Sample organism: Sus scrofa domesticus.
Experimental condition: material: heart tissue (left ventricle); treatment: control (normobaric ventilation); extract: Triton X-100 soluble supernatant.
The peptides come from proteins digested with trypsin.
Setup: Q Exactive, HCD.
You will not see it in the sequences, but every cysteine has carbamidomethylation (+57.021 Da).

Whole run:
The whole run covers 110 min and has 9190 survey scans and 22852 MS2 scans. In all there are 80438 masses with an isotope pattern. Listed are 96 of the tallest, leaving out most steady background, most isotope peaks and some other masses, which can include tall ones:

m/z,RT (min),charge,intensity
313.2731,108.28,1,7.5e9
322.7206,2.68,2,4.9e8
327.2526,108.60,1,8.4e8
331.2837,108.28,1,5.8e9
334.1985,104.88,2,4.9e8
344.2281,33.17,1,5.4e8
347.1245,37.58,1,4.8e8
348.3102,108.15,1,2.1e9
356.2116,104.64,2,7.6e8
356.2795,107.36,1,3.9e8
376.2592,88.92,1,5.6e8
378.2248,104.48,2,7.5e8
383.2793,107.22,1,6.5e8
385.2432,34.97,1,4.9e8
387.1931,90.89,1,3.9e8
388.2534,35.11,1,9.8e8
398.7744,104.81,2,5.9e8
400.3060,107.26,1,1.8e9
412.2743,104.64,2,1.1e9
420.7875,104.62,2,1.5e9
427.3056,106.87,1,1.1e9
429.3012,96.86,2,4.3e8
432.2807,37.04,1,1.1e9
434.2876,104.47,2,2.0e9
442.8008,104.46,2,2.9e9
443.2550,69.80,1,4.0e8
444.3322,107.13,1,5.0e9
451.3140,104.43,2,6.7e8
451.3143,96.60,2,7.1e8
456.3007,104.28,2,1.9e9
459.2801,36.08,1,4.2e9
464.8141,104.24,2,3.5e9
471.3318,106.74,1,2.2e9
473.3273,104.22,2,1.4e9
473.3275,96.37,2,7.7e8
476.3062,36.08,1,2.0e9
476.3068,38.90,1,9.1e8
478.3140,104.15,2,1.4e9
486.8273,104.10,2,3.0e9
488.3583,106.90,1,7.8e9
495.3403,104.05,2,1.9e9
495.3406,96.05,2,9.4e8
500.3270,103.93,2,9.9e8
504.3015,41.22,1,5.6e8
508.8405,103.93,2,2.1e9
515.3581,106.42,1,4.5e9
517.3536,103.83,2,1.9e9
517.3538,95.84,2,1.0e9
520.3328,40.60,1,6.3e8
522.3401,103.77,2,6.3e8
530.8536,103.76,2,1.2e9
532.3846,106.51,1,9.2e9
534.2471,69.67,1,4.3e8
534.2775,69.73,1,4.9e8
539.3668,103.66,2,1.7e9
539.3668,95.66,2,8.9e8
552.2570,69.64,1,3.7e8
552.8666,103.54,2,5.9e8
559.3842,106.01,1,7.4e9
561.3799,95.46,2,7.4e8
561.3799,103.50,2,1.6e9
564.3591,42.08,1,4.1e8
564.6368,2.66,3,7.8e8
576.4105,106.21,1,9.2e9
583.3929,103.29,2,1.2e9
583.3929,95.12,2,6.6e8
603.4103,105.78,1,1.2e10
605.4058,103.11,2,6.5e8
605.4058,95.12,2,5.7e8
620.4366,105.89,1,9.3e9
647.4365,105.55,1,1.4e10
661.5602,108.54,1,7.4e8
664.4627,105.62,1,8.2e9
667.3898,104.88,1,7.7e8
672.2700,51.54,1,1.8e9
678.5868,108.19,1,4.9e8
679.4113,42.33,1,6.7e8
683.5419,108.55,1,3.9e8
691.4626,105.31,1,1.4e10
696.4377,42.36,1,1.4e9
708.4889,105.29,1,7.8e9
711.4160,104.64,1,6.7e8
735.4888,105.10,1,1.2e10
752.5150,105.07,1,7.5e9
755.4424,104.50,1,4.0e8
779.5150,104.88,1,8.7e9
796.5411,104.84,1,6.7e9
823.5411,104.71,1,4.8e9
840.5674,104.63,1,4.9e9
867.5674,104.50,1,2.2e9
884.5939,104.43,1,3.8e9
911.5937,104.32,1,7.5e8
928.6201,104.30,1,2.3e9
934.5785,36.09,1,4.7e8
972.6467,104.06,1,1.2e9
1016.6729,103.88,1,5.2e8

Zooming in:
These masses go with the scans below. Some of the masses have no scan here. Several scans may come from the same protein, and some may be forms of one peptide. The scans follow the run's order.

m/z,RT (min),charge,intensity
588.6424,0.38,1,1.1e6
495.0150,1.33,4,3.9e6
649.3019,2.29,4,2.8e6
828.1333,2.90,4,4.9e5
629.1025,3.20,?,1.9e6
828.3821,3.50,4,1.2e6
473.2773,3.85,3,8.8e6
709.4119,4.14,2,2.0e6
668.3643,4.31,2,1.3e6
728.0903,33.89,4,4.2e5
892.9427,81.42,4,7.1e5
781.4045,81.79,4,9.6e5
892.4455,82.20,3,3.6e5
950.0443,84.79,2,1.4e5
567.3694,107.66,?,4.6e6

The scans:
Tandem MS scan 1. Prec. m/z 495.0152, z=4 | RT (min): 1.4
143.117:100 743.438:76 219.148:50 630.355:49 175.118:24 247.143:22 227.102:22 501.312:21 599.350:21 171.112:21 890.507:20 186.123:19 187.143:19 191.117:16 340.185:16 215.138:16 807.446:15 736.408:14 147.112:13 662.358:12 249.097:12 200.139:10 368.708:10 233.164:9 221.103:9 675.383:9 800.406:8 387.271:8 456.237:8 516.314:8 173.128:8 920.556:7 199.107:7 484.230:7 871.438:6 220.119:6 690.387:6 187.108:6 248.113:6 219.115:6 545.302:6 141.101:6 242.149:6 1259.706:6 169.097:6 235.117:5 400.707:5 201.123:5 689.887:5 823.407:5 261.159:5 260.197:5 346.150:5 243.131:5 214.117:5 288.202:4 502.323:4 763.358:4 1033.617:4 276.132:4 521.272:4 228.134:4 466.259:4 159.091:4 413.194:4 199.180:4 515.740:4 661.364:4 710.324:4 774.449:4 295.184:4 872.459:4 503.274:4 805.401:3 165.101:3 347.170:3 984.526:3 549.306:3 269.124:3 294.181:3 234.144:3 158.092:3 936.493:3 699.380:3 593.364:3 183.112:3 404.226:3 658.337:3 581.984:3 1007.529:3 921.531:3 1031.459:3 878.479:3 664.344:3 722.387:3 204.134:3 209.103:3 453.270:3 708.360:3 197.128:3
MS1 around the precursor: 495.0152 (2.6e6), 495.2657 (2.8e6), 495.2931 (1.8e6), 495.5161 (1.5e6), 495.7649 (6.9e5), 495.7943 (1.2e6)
Fragment assignments: y(1) at 175.118, y(3) at 387.271, y(4) at 516.314, y(6) at 800.406, y(6) 2+ at 400.707, y(7) at 871.438, y(8) at 984.526, y(9) 2+ at 549.306, y(11) 2+ at 662.358, b(2) at 171.112, b(3) at 242.149, y(1)-NH3 at 158.092, y(5)-CH4SO at 599.350, y(6)-CH4SO at 736.408, y(6)-CH4SO 2+ at 368.708, y(7)-CH4SO at 807.446, y(9)-CH4SO at 1033.617, y(11)-CH4SO at 1259.706, y(11)-CH4SO 2+ at 630.355, a(2) at 143.117, internal PEI at 340.185, internal AFQ at 347.170, internal FQH at 413.194, internal PEII at 453.270, internal AFQH at 484.230, internal PEIIAH at 661.364
Top hit: GIAFQHPEIIAHM(+15.99)ELVR
Reliability: firm
Protein: Laminin subunit alpha-2 (A0A8D1AS40)

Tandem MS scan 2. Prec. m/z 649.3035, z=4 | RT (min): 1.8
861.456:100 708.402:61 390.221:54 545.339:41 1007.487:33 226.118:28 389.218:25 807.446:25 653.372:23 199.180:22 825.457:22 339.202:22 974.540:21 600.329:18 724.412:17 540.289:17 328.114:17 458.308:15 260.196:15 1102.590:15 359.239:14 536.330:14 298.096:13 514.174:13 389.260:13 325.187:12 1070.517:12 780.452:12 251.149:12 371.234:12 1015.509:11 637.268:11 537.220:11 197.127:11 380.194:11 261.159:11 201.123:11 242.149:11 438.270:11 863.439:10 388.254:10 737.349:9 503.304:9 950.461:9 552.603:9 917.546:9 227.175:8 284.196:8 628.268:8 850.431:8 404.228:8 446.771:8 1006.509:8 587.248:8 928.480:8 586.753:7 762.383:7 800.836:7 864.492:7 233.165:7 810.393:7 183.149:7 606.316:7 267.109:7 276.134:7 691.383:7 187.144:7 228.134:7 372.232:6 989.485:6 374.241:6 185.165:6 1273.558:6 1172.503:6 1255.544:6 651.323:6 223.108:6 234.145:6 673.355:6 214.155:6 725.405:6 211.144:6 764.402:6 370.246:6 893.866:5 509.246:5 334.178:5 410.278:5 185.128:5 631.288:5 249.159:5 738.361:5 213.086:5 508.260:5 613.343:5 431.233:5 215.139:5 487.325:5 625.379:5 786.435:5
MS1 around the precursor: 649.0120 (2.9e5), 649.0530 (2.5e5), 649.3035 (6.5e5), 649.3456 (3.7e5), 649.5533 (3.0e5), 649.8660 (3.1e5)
Fragment assignments: y(3) at 359.239, y(4) at 458.308, y(5) at 545.339, y(6) at 708.402, y(8) at 864.492, b(2) at 298.096, b(8) 2+ at 537.220, b(9) at 1172.503, b(9) 2+ at 586.753, b(10) at 1273.558, b(10) 2+ at 637.268, b(13) 2+ at 800.836, b(15) 2+ at 893.866, y(6)-NH3 at 691.383, b(10)-H2O at 1255.544, b(10)-H2O 2+ at 628.268
Top hit: CHYM(+15.99)TIHNVTPDDEGVYSVIAR as its M+1 isotope
Reliability: firm
Protein: Titin (A0A480SN35)

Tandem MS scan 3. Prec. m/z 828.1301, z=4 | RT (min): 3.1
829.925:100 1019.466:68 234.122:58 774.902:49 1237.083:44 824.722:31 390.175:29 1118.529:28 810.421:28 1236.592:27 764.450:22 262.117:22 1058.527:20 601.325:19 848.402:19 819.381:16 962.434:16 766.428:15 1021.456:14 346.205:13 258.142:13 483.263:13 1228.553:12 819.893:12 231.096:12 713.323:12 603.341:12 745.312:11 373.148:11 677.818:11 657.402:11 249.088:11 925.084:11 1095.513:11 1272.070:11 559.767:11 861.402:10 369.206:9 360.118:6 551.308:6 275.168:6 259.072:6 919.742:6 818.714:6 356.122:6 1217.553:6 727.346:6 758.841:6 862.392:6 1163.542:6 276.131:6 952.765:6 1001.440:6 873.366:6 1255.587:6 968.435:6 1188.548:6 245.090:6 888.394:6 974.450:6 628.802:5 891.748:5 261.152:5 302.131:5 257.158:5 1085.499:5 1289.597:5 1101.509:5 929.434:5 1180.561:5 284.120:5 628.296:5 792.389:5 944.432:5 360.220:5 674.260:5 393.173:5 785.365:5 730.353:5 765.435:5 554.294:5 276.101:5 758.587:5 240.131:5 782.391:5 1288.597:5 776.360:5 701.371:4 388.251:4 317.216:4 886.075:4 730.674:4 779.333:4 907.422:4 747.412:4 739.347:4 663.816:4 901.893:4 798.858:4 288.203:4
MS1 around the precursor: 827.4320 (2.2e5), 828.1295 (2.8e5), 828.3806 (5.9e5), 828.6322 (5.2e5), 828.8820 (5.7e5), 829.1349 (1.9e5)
Fragment assignments: y(2) at 275.168, y(3) at 346.205, y(4) at 483.263, y(5) at 554.294, y(6) at 701.371, y(7) at 861.402, y(8) at 962.434, y(9) at 1019.466, y(10) at 1118.529, y(10) 2+ at 559.767, y(11) at 1255.587, y(11) 2+ at 628.296, y(19) 3+ at 730.353, y(21) 3+ at 792.389, y(22) 2+ at 1236.592, y(22) 3+ at 824.722, y(23) 3+ at 848.402, y(25) 3+ at 925.084, b(2) at 262.117, b(3) at 390.175, y(2)-H2O at 257.158, y(2)-NH3 at 258.142, y(8)-H2O at 944.432, y(9)-H2O at 1001.440, y(10)-NH3 at 1101.509, b(2)-NH3 at 245.090, b(3)-NH3 at 373.148, a(2) at 234.122, internal APA at 240.131, internal PAD at 284.120, internal TEA at 302.131, y(11) 2+ isotope at 628.802, y(22) 2+ isotope at 1237.083
Top hit: NFQM(+15.99)TEAPADLERPTSSYHVGTCFAHAQK
Reliability: firm
Protein: Laminin subunit alpha-2 (A0A8D1AS40)

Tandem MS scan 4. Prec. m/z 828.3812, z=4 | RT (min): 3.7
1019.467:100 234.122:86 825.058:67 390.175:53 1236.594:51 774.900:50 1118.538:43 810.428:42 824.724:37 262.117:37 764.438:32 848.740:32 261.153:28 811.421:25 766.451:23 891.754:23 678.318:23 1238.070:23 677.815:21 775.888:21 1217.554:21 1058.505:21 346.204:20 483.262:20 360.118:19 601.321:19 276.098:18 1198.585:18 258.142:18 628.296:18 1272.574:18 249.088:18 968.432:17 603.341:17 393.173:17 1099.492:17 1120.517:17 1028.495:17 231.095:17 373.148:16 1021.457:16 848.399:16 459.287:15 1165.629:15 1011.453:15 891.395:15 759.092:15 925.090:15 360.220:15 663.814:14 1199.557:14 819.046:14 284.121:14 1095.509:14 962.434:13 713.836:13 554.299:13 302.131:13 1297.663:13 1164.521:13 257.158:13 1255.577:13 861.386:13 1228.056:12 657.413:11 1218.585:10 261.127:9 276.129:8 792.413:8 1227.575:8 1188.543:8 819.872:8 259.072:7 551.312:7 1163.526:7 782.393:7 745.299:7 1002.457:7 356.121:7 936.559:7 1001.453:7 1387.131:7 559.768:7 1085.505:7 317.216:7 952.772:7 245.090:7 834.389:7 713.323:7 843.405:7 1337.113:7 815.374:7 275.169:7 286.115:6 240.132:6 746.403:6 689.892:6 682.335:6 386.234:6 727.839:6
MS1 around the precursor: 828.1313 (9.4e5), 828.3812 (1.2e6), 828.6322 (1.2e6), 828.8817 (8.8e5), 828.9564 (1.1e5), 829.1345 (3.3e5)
Fragment assignments: y(2) at 275.169, y(3) at 346.204, y(4) at 483.262, y(5) at 554.299, y(7) at 861.386, y(8) at 962.434, y(9) at 1019.467, y(10) at 1118.538, y(10) 2+ at 559.768, y(11) at 1255.577, y(11) 2+ at 628.296, y(22) 2+ at 1236.594, y(22) 3+ at 824.724, y(23) 3+ at 848.399, y(24) 3+ at 891.395, y(25) 2+ at 1387.131, y(25) 3+ at 925.090, b(2) at 262.117, b(3) at 390.175, y(2)-H2O at 257.158, y(2)-NH3 at 258.142, y(9)-H2O at 1001.453, y(9)-NH3 at 1002.457, y(22)-H2O 2+ at 1227.575, y(22)-NH3 2+ at 1228.056, b(2)-NH3 at 245.090, b(3)-NH3 at 373.148, a(2) at 234.122, internal APA at 240.132, internal PAD at 284.121, internal TEA at 302.131, y(22) 3+ isotope at 825.058, y(23) 3+ isotope at 848.740
Top hit: NFQM(+15.99)TEAPADLERPTSSYHVGTCFAHAQK as its M+1 isotope
Reliability: good
Protein: Laminin subunit alpha-2 (A0A8D1AS40)

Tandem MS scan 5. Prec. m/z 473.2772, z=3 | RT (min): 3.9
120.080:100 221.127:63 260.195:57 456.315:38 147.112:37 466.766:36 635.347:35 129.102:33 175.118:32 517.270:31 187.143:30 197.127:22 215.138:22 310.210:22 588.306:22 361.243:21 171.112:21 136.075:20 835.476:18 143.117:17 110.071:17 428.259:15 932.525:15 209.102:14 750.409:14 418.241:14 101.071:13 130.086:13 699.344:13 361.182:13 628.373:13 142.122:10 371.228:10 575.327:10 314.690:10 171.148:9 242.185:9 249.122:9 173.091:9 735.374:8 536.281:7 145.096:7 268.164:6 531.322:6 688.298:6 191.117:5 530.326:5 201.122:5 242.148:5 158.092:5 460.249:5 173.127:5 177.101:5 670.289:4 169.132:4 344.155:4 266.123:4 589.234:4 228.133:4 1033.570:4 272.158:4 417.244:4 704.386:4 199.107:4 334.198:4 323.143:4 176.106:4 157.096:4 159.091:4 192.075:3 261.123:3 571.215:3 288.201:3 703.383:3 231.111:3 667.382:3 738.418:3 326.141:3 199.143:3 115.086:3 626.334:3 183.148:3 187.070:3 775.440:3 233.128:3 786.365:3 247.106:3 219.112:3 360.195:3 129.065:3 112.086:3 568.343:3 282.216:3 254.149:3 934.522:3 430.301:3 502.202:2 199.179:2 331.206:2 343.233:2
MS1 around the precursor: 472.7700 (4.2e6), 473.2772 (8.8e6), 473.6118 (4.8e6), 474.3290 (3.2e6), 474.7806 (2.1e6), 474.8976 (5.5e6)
Fragment assignments: y(1) at 175.118, y(3) at 417.244, y(4) at 530.326, y(5) at 667.382, y(5) 2+ at 334.198, y(6) at 738.418, y(7) at 835.476, y(7) 2+ at 418.241, y(8) at 932.525, y(8) 2+ at 466.766, y(9) at 1033.570, b(2) at 215.138, y(1)-NH3 at 158.092, b(2)-H2O at 197.127, b(3)-H2O at 268.164, a(2) at 187.143, internal TAV-H2O at 254.149, internal TAV at 272.158, Imm-H at 110.071, Imm-R-NH3 at 112.086
Top hit: ITAVTPPAHLIER
Reliability: firm
Protein: Laminin subunit alpha-2 (A0A8D1AS40)

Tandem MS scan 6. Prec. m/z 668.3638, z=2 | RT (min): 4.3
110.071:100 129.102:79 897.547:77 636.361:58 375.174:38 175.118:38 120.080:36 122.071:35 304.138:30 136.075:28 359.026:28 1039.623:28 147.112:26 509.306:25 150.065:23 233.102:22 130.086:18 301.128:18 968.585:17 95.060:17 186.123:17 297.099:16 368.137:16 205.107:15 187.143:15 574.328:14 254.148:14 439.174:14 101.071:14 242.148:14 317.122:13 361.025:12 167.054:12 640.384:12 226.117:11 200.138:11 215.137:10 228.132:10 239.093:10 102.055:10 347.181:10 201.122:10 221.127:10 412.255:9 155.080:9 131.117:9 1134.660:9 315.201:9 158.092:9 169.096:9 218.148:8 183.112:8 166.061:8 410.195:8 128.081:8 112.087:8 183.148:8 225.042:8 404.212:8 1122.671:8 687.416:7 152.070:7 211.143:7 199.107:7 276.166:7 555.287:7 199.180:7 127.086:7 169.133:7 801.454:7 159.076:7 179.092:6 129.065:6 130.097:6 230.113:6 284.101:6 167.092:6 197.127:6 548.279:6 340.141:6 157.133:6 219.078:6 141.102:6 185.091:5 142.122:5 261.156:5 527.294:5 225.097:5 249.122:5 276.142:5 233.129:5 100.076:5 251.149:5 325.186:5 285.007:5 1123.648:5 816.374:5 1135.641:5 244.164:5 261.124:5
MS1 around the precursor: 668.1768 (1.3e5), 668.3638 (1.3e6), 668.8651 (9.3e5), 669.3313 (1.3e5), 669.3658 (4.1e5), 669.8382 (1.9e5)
Fragment assignments: y(1) at 175.118, y(2) at 276.166, y(5) at 574.328, y(6) at 687.416, y(8) at 897.547, y(9) at 968.585, y(10) at 1039.623, b(1) at 166.061, b(2) at 297.099, b(3) at 368.137, b(4) at 439.174, y(1)-NH3 at 158.092, a(3) at 340.141, internal LIGQ at 412.255, internal PLIGQ at 509.306, Imm-Q at 101.071, Imm-H at 110.071, Imm-R-NH3 at 112.087
Top hit: (+27.99)-HMAAPLIGQLTR
Reliability: good
Protein: Laminin subunit alpha-2 (A0A8D1AS40)

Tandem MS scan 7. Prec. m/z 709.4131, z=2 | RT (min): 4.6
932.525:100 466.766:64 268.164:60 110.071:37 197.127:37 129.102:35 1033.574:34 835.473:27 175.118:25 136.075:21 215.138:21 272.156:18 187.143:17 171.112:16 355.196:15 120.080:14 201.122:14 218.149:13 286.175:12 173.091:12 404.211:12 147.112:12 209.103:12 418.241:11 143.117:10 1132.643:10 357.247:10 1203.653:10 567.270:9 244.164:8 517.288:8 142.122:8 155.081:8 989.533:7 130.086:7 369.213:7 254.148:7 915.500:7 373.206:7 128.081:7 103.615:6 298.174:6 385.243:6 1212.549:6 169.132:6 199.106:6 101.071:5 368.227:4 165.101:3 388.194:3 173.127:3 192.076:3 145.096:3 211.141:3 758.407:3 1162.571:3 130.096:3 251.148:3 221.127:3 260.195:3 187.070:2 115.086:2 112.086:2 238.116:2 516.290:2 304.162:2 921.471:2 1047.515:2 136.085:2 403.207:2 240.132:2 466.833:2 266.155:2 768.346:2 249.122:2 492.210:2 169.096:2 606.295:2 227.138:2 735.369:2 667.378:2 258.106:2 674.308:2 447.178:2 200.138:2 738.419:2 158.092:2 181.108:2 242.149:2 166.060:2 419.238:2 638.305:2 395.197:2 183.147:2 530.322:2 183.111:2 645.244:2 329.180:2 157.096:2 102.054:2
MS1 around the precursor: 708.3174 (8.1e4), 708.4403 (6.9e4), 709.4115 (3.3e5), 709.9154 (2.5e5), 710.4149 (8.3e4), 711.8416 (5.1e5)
The same neutral mass as scan 5, in a different charge state. Shared peaks include scan 5's y(4), y(5), y(6), y(7), y(7) 2+, y(8), y(8) 2+ and y(9).
Fragment assignments: y(1) at 175.118, y(2) at 304.162, y(4) at 530.322, y(5) at 667.378, y(6) at 738.419, y(7) at 835.473, y(7) 2+ at 418.241, y(8) at 932.525, y(8) 2+ at 466.766, y(9) at 1033.574, y(9) 2+ at 517.288, y(10) at 1132.643, b(2) at 215.138, b(3) at 286.175, b(4) at 385.243, y(1)-NH3 at 158.092, y(8)-NH3 at 915.500, b(2)-H2O at 197.127, b(3)-H2O at 268.164, a(2) at 187.143, a(4) at 357.247, internal AV-CO at 143.117, internal TA-CO at 145.096, internal TA-H2O at 155.081, internal PA at 169.096, internal AV at 171.112, internal TA at 173.091, internal VT-CO at 173.127, internal AH-CO at 181.108, internal VT-H2O at 183.111, internal TP at 199.106, internal VT at 201.122, internal AH at 209.103, internal HL at 251.148, internal TAV-H2O at 254.148, internal TAV at 272.156, internal VTP at 298.174, internal AVTP at 369.213, internal TAVT at 373.206, internal PPAH at 403.207, internal PAHL at 419.238, internal PPAHL at 516.290, Imm-E at 102.054, Imm-H at 110.071, Imm-R-NH3 at 112.086
Top hit: ITAVTPPAHLIER
Reliability: firm
Protein: Laminin subunit alpha-2 (A0A8D1AS40)

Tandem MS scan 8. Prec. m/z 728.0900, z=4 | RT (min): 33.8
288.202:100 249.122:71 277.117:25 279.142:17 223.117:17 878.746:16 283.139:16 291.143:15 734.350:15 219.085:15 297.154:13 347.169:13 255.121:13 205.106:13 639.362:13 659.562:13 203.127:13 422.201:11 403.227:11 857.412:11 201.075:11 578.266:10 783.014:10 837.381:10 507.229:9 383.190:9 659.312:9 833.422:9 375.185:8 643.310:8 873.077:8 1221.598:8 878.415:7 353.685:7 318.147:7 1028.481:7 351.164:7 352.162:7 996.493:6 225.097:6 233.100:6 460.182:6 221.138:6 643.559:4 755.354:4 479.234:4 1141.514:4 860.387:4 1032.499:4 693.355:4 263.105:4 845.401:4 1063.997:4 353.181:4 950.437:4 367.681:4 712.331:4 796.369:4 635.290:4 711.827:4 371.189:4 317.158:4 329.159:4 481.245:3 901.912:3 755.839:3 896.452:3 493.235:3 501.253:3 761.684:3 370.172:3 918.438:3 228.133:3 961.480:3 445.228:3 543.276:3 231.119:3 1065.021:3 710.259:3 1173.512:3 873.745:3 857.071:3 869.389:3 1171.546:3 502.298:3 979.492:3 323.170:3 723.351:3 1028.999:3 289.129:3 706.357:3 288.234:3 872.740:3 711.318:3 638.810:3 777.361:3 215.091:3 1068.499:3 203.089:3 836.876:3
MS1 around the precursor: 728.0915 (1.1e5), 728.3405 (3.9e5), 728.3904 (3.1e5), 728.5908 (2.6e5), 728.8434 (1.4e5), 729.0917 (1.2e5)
Fragment assignments: y(2) at 288.202, y(3) at 403.227, y(4) at 502.298, y(5) at 639.362, y(7) at 896.452, y(9) at 1171.546, y(10) 2+ at 643.310, y(11) 2+ at 711.827, y(12) 2+ at 755.354, y(13) 2+ at 836.876, y(15) 2+ at 950.437, y(17) 2+ at 1028.481, y(18) 2+ at 1063.997, y(23) 3+ at 878.415, b(2) at 277.117, y(8)-CH4SO at 979.492, y(10)-CH4SO at 1221.598, y(15)-CH4SO 2+ at 918.438, a(2) at 249.122, internal AGV at 228.133, internal PGQ at 283.139, internal HVD at 352.162, internal PGQS at 370.172, internal PGQSH at 507.229, internal PGQSHA at 578.266, y(11) 2+ isotope at 712.331, y(23) 3+ isotope at 878.746
Top hit: FEPGQSHAGVVQYSHNQM(+15.99)QEHVDLR
Reliability: firm
Protein: Collagen alpha-1(VI) chain (LOC100623720, A0A8D1S3E5)

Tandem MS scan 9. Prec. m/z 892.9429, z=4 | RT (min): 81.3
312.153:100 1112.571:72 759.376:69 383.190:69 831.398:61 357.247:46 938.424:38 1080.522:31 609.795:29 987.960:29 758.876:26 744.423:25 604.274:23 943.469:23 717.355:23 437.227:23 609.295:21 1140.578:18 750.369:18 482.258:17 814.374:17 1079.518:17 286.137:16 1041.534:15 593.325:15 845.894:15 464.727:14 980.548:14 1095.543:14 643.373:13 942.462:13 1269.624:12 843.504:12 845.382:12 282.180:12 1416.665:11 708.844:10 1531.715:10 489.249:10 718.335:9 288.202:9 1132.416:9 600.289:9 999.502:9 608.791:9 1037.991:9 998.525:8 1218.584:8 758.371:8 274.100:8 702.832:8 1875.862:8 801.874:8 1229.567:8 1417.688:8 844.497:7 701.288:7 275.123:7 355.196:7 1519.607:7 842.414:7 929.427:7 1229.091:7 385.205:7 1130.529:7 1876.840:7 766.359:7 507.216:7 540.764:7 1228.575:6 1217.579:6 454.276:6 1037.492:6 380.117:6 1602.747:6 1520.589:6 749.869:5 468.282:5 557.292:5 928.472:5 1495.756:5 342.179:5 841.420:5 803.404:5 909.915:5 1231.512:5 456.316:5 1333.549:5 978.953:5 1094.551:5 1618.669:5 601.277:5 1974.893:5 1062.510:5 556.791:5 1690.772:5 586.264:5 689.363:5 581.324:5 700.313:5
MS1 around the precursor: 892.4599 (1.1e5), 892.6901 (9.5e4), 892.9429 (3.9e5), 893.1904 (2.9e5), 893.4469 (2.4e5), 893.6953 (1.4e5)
Fragment assignments: y(3) at 357.247, y(6) at 643.373, y(7) at 744.423, y(9) at 980.548, y(10) at 1140.578, y(11) at 1269.624, y(12) at 1416.665, y(12) 2+ at 708.844, y(13) at 1531.715, y(13) 2+ at 766.359, y(14) at 1602.747, y(14) 2+ at 801.874, y(15) 2+ at 845.382, y(16) 2+ at 909.915, y(17) at 1875.862, y(17) 2+ at 938.424, y(18) at 1974.893, y(18) 2+ at 987.960, y(19) 2+ at 1037.492, y(21) 2+ at 1130.529, y(23) 2+ at 1228.575, b(7) at 831.398, b(9) at 1041.534, b(10) at 1112.571, y(4)-NH3 at 468.282, y(9)-NH3 2+ at 482.258, y(17)-H2O 2+ at 929.427, y(18)-H2O 2+ at 978.953, b(5)-NH3 at 586.264, b(6)-H2O at 700.313, b(6)-NH3 at 701.288, b(7)-NH3 at 814.374, b(10)-H2O at 1094.551, b(10)-NH3 at 1095.543, a(7) at 803.404, internal GES at 274.100, internal PLA at 282.180, internal VDA at 286.137, internal PVD at 312.153, internal PPF at 342.179, internal APVD at 383.190, internal VDAV at 385.205, internal PPFF at 489.249, internal PVDAVV at 581.324, internal PLAPVD at 593.325, internal PPFFD at 604.274, internal PPFFDI at 717.355, y(19) 2+ isotope at 1037.991
Top hit: NPPFFDIPLAPVDAVVGESADFECHVTGTQPIK as its M+1 isotope
Reliability: firm
Protein: Titin (A0A480SN35)

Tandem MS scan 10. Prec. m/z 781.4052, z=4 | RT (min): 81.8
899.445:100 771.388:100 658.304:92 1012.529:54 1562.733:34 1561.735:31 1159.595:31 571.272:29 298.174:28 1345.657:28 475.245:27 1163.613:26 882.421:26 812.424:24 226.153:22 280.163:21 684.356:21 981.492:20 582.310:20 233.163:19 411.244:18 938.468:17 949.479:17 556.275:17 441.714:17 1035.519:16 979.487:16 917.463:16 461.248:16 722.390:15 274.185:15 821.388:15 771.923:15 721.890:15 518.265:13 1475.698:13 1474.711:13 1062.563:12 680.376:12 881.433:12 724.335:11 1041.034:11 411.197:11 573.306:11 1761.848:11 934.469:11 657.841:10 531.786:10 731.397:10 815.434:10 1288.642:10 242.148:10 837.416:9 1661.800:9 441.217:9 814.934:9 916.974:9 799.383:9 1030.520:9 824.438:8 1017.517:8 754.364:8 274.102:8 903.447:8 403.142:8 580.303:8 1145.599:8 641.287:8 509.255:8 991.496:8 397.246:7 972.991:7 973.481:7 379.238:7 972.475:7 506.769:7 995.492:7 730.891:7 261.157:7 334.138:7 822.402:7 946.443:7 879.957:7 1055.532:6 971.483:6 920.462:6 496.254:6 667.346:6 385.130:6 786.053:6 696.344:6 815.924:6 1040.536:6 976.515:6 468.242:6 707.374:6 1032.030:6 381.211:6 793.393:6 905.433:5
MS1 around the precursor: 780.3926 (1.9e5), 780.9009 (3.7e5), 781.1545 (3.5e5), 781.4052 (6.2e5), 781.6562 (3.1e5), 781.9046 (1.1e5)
Fragment assignments: y(2) at 274.185, y(3) at 411.244, y(4) at 571.272, y(5) at 658.304, y(6) at 771.388, y(7) at 899.445, y(8) at 1012.529, y(8) 2+ at 506.769, y(9) at 1159.595, y(9) 2+ at 580.303, y(10) at 1288.642, y(11) at 1345.657, y(12) at 1474.711, y(13) at 1561.735, y(15) at 1761.848, y(15) 2+ at 881.433, y(17) 2+ at 979.487, b(2) at 226.153, b(7) at 812.424, b(8) at 949.479, b(8) 2+ at 475.245, b(9) at 1062.563, b(9) 2+ at 531.786, b(10) at 1163.613, b(10) 2+ at 582.310, b(12) 2+ at 680.376, b(13) 2+ at 730.891, b(17) 2+ at 916.974, b(18) 2+ at 981.492, y(6)-NH3 at 754.364, y(7)-NH3 at 882.421, y(7)-H2O 2+ at 441.217, y(7)-NH3 2+ at 441.714, b(6)-NH3 at 667.346, b(10)-H2O at 1145.599, b(10)-H2O 2+ at 573.306, b(13)-H2O 2+ at 721.890, b(15)-H2O 2+ at 814.934, b(15)-NH3 2+ at 815.434, b(16)-NH3 2+ at 879.957, internal FL-CO at 233.163, internal LQ at 242.148, internal FL at 261.157, internal SEG at 274.102, internal TPV-H2O at 280.163, internal TPV at 298.174, internal GEF at 334.138, internal SEGE at 403.142, internal PPVFD at 556.275, internal PVFDQH at 724.335, b(13)-H2O 2+ isotope at 722.390, b(13) 2+ isotope at 731.397, y(13) isotope at 1562.733
Top hit: KPPVFDQHLTPVTVSEGEFLQLSCHVR as its M+2 isotope
Reliability: firm
Protein: Titin (A0A480SN35)

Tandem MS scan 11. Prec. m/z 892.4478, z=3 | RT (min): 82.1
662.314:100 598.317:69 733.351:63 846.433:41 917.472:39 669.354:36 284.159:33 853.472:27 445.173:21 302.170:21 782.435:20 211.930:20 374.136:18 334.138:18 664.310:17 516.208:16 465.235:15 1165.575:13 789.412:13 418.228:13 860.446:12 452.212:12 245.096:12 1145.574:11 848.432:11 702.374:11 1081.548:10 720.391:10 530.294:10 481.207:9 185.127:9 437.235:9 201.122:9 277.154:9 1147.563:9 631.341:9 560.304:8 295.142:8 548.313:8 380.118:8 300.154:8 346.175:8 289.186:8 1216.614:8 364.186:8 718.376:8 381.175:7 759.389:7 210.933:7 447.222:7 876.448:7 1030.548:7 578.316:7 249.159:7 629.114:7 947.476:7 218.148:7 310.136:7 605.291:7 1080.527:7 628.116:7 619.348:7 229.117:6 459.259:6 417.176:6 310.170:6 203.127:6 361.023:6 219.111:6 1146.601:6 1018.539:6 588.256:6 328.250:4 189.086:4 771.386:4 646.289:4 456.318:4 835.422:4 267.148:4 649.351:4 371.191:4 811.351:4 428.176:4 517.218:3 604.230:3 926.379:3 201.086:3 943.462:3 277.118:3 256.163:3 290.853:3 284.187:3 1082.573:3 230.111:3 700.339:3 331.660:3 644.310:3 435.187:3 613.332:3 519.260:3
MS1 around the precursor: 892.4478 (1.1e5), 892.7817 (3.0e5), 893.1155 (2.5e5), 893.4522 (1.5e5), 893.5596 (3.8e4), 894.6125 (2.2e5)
Fragment assignments: y(2) at 218.148, y(3) at 289.186, y(4) at 418.228, y(6) at 662.314, y(6) 2+ at 331.660, y(7) at 733.351, y(8) at 846.433, y(9) at 917.472, y(10) at 1030.548, y(11) at 1145.574, y(12) at 1216.614, b(2) at 189.086, b(3) at 302.170, b(4) at 465.235, b(5) at 578.316, b(6) at 649.351, b(7) at 720.391, b(12) at 1165.575, y(2)-NH3 at 201.122, y(6)-CH4SO at 598.317, y(6)-H2O at 644.310, y(7)-CH4SO at 669.354, y(8)-CH4SO at 782.435, y(9)-CH4SO at 853.472, b(3)-H2O at 284.159, b(4)-H2O at 447.222, b(5)-H2O at 560.304, b(6)-H2O at 631.341, b(7)-H2O at 702.374, b(8)-H2O at 789.412, b(9)-H2O at 860.446, b(10)-H2O at 947.476, b(12)-H2O at 1147.563, a(4) at 437.235, internal LA at 185.127, internal AE at 201.086, internal FA at 219.111, internal DI at 229.117, internal AAS at 230.111, internal PM(+15.99) at 245.096, internal LY-CO at 249.159, internal LAA at 256.163, internal FF-CO at 267.148, internal EF at 277.118, internal LY at 277.154, internal FF at 295.142, internal ADI at 300.154, internal FAD at 334.138, internal SLY-H2O at 346.175, internal SLY at 364.186, internal ADIA at 371.191, internal PM(+15.99)E at 374.136, internal SAEF at 435.187, internal APM(+15.99)E at 445.173, internal FFAD at 481.207, internal PM(+15.99)EAA at 516.208
Top hit: TSLYLAASASAEFFADIALAPM(+15.99)EAAK
Reliability: firm
Protein: Solute carrier family 25 member 3 (SLC25A3, A0A287BGP7)

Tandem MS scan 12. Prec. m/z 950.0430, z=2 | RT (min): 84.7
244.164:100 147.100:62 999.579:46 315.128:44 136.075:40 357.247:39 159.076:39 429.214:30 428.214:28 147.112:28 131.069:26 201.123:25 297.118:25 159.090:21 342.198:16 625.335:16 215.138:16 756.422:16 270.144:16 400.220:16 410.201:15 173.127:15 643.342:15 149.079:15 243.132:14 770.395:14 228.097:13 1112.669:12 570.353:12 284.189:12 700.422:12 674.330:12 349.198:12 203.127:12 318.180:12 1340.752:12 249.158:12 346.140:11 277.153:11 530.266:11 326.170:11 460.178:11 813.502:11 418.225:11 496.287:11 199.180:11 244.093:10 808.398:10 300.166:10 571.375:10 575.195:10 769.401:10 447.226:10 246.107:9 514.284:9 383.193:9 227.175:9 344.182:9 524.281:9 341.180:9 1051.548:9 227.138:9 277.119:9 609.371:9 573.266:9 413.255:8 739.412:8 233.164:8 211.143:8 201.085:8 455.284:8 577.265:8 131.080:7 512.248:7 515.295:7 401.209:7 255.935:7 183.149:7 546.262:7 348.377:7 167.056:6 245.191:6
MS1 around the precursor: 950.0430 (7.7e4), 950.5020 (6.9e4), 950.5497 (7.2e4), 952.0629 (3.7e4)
Fragment assignments: y(1) at 147.112, y(2) at 244.164, y(3) at 357.247, y(5) at 571.375, y(6) at 700.422, y(7) at 813.502, y(8) at 999.579, y(9) at 1112.669, b(2) at 159.076, b(3) at 246.107, b(7) at 674.330, y(2)-NH3 at 227.138, b(3)-H2O at 228.097, b(4)-H2O at 315.128, b(5)-H2O at 428.214, b(8)-H2O at 769.401, a(2) at 131.080, internal LET-H2O at 326.170, internal LLD at 342.198, internal LET at 344.182, internal LIW at 413.255, internal LLDL at 455.284, Imm-W at 159.090
Top hit: SASSLLDLIWLETILPK
Reliability: firm
Protein: NADH-ubiquinone oxidoreductase chain 5 (MT-ND5, Q9TDR1)

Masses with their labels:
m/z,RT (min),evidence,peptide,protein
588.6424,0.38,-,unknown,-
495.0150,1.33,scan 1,GIAFQHPEIIAHM(+15.99)ELVR,Laminin subunit alpha-2 (A0A8D1AS40)
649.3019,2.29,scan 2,CHYM(+15.99)TIHNVTPDDEGVYSVIAR as its M+1 isotope,Titin (A0A480SN35)
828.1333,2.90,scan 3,NFQM(+15.99)TEAPADLERPTSSYHVGTCFAHAQK,Laminin subunit alpha-2 (A0A8D1AS40)
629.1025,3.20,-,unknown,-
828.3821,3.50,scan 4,NFQM(+15.99)TEAPADLERPTSSYHVGTCFAHAQK as its M+1 isotope,Laminin subunit alpha-2 (A0A8D1AS40)
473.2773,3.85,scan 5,ITAVTPPAHLIER,Laminin subunit alpha-2 (A0A8D1AS40)
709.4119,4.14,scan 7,ITAVTPPAHLIER,Laminin subunit alpha-2 (A0A8D1AS40)
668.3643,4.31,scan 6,(+27.99)-HMAAPLIGQLTR,Laminin subunit alpha-2 (A0A8D1AS40)
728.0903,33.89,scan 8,FEPGQSHAGVVQYSHNQM(+15.99)QEHVDLR,Collagen alpha-1(VI) chain (A0A8D1S3E5)
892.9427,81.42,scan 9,NPPFFDIPLAPVDAVVGESADFECHVTGTQPIK as its M+1 isotope,Titin (A0A480SN35)
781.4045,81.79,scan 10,KPPVFDQHLTPVTVSEGEFLQLSCHVR as its M+2 isotope,Titin (A0A480SN35)
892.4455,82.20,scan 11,TSLYLAASASAEFFADIALAPM(+15.99)EAAK,SLC25A3
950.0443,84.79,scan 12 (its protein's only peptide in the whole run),SASSLLDLIWLETILPK,MT-ND5 (rests on one peptide)
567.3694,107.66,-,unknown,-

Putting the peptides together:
- Scans 1, 3, 4, 5, 6 and 7: 4 peptides of Laminin subunit alpha-2 (A0A8D1AS40). These scans cover residues 1320-1336, 1401-1412, 1478-1490 and 3022-3050 of its 3232 residues.
- Scans 2, 9 and 10: 3 peptides of Titin (A0A480SN35). These scans cover residues 3618-3650, 3811-3837 and 4354-4375 of its 28113 residues.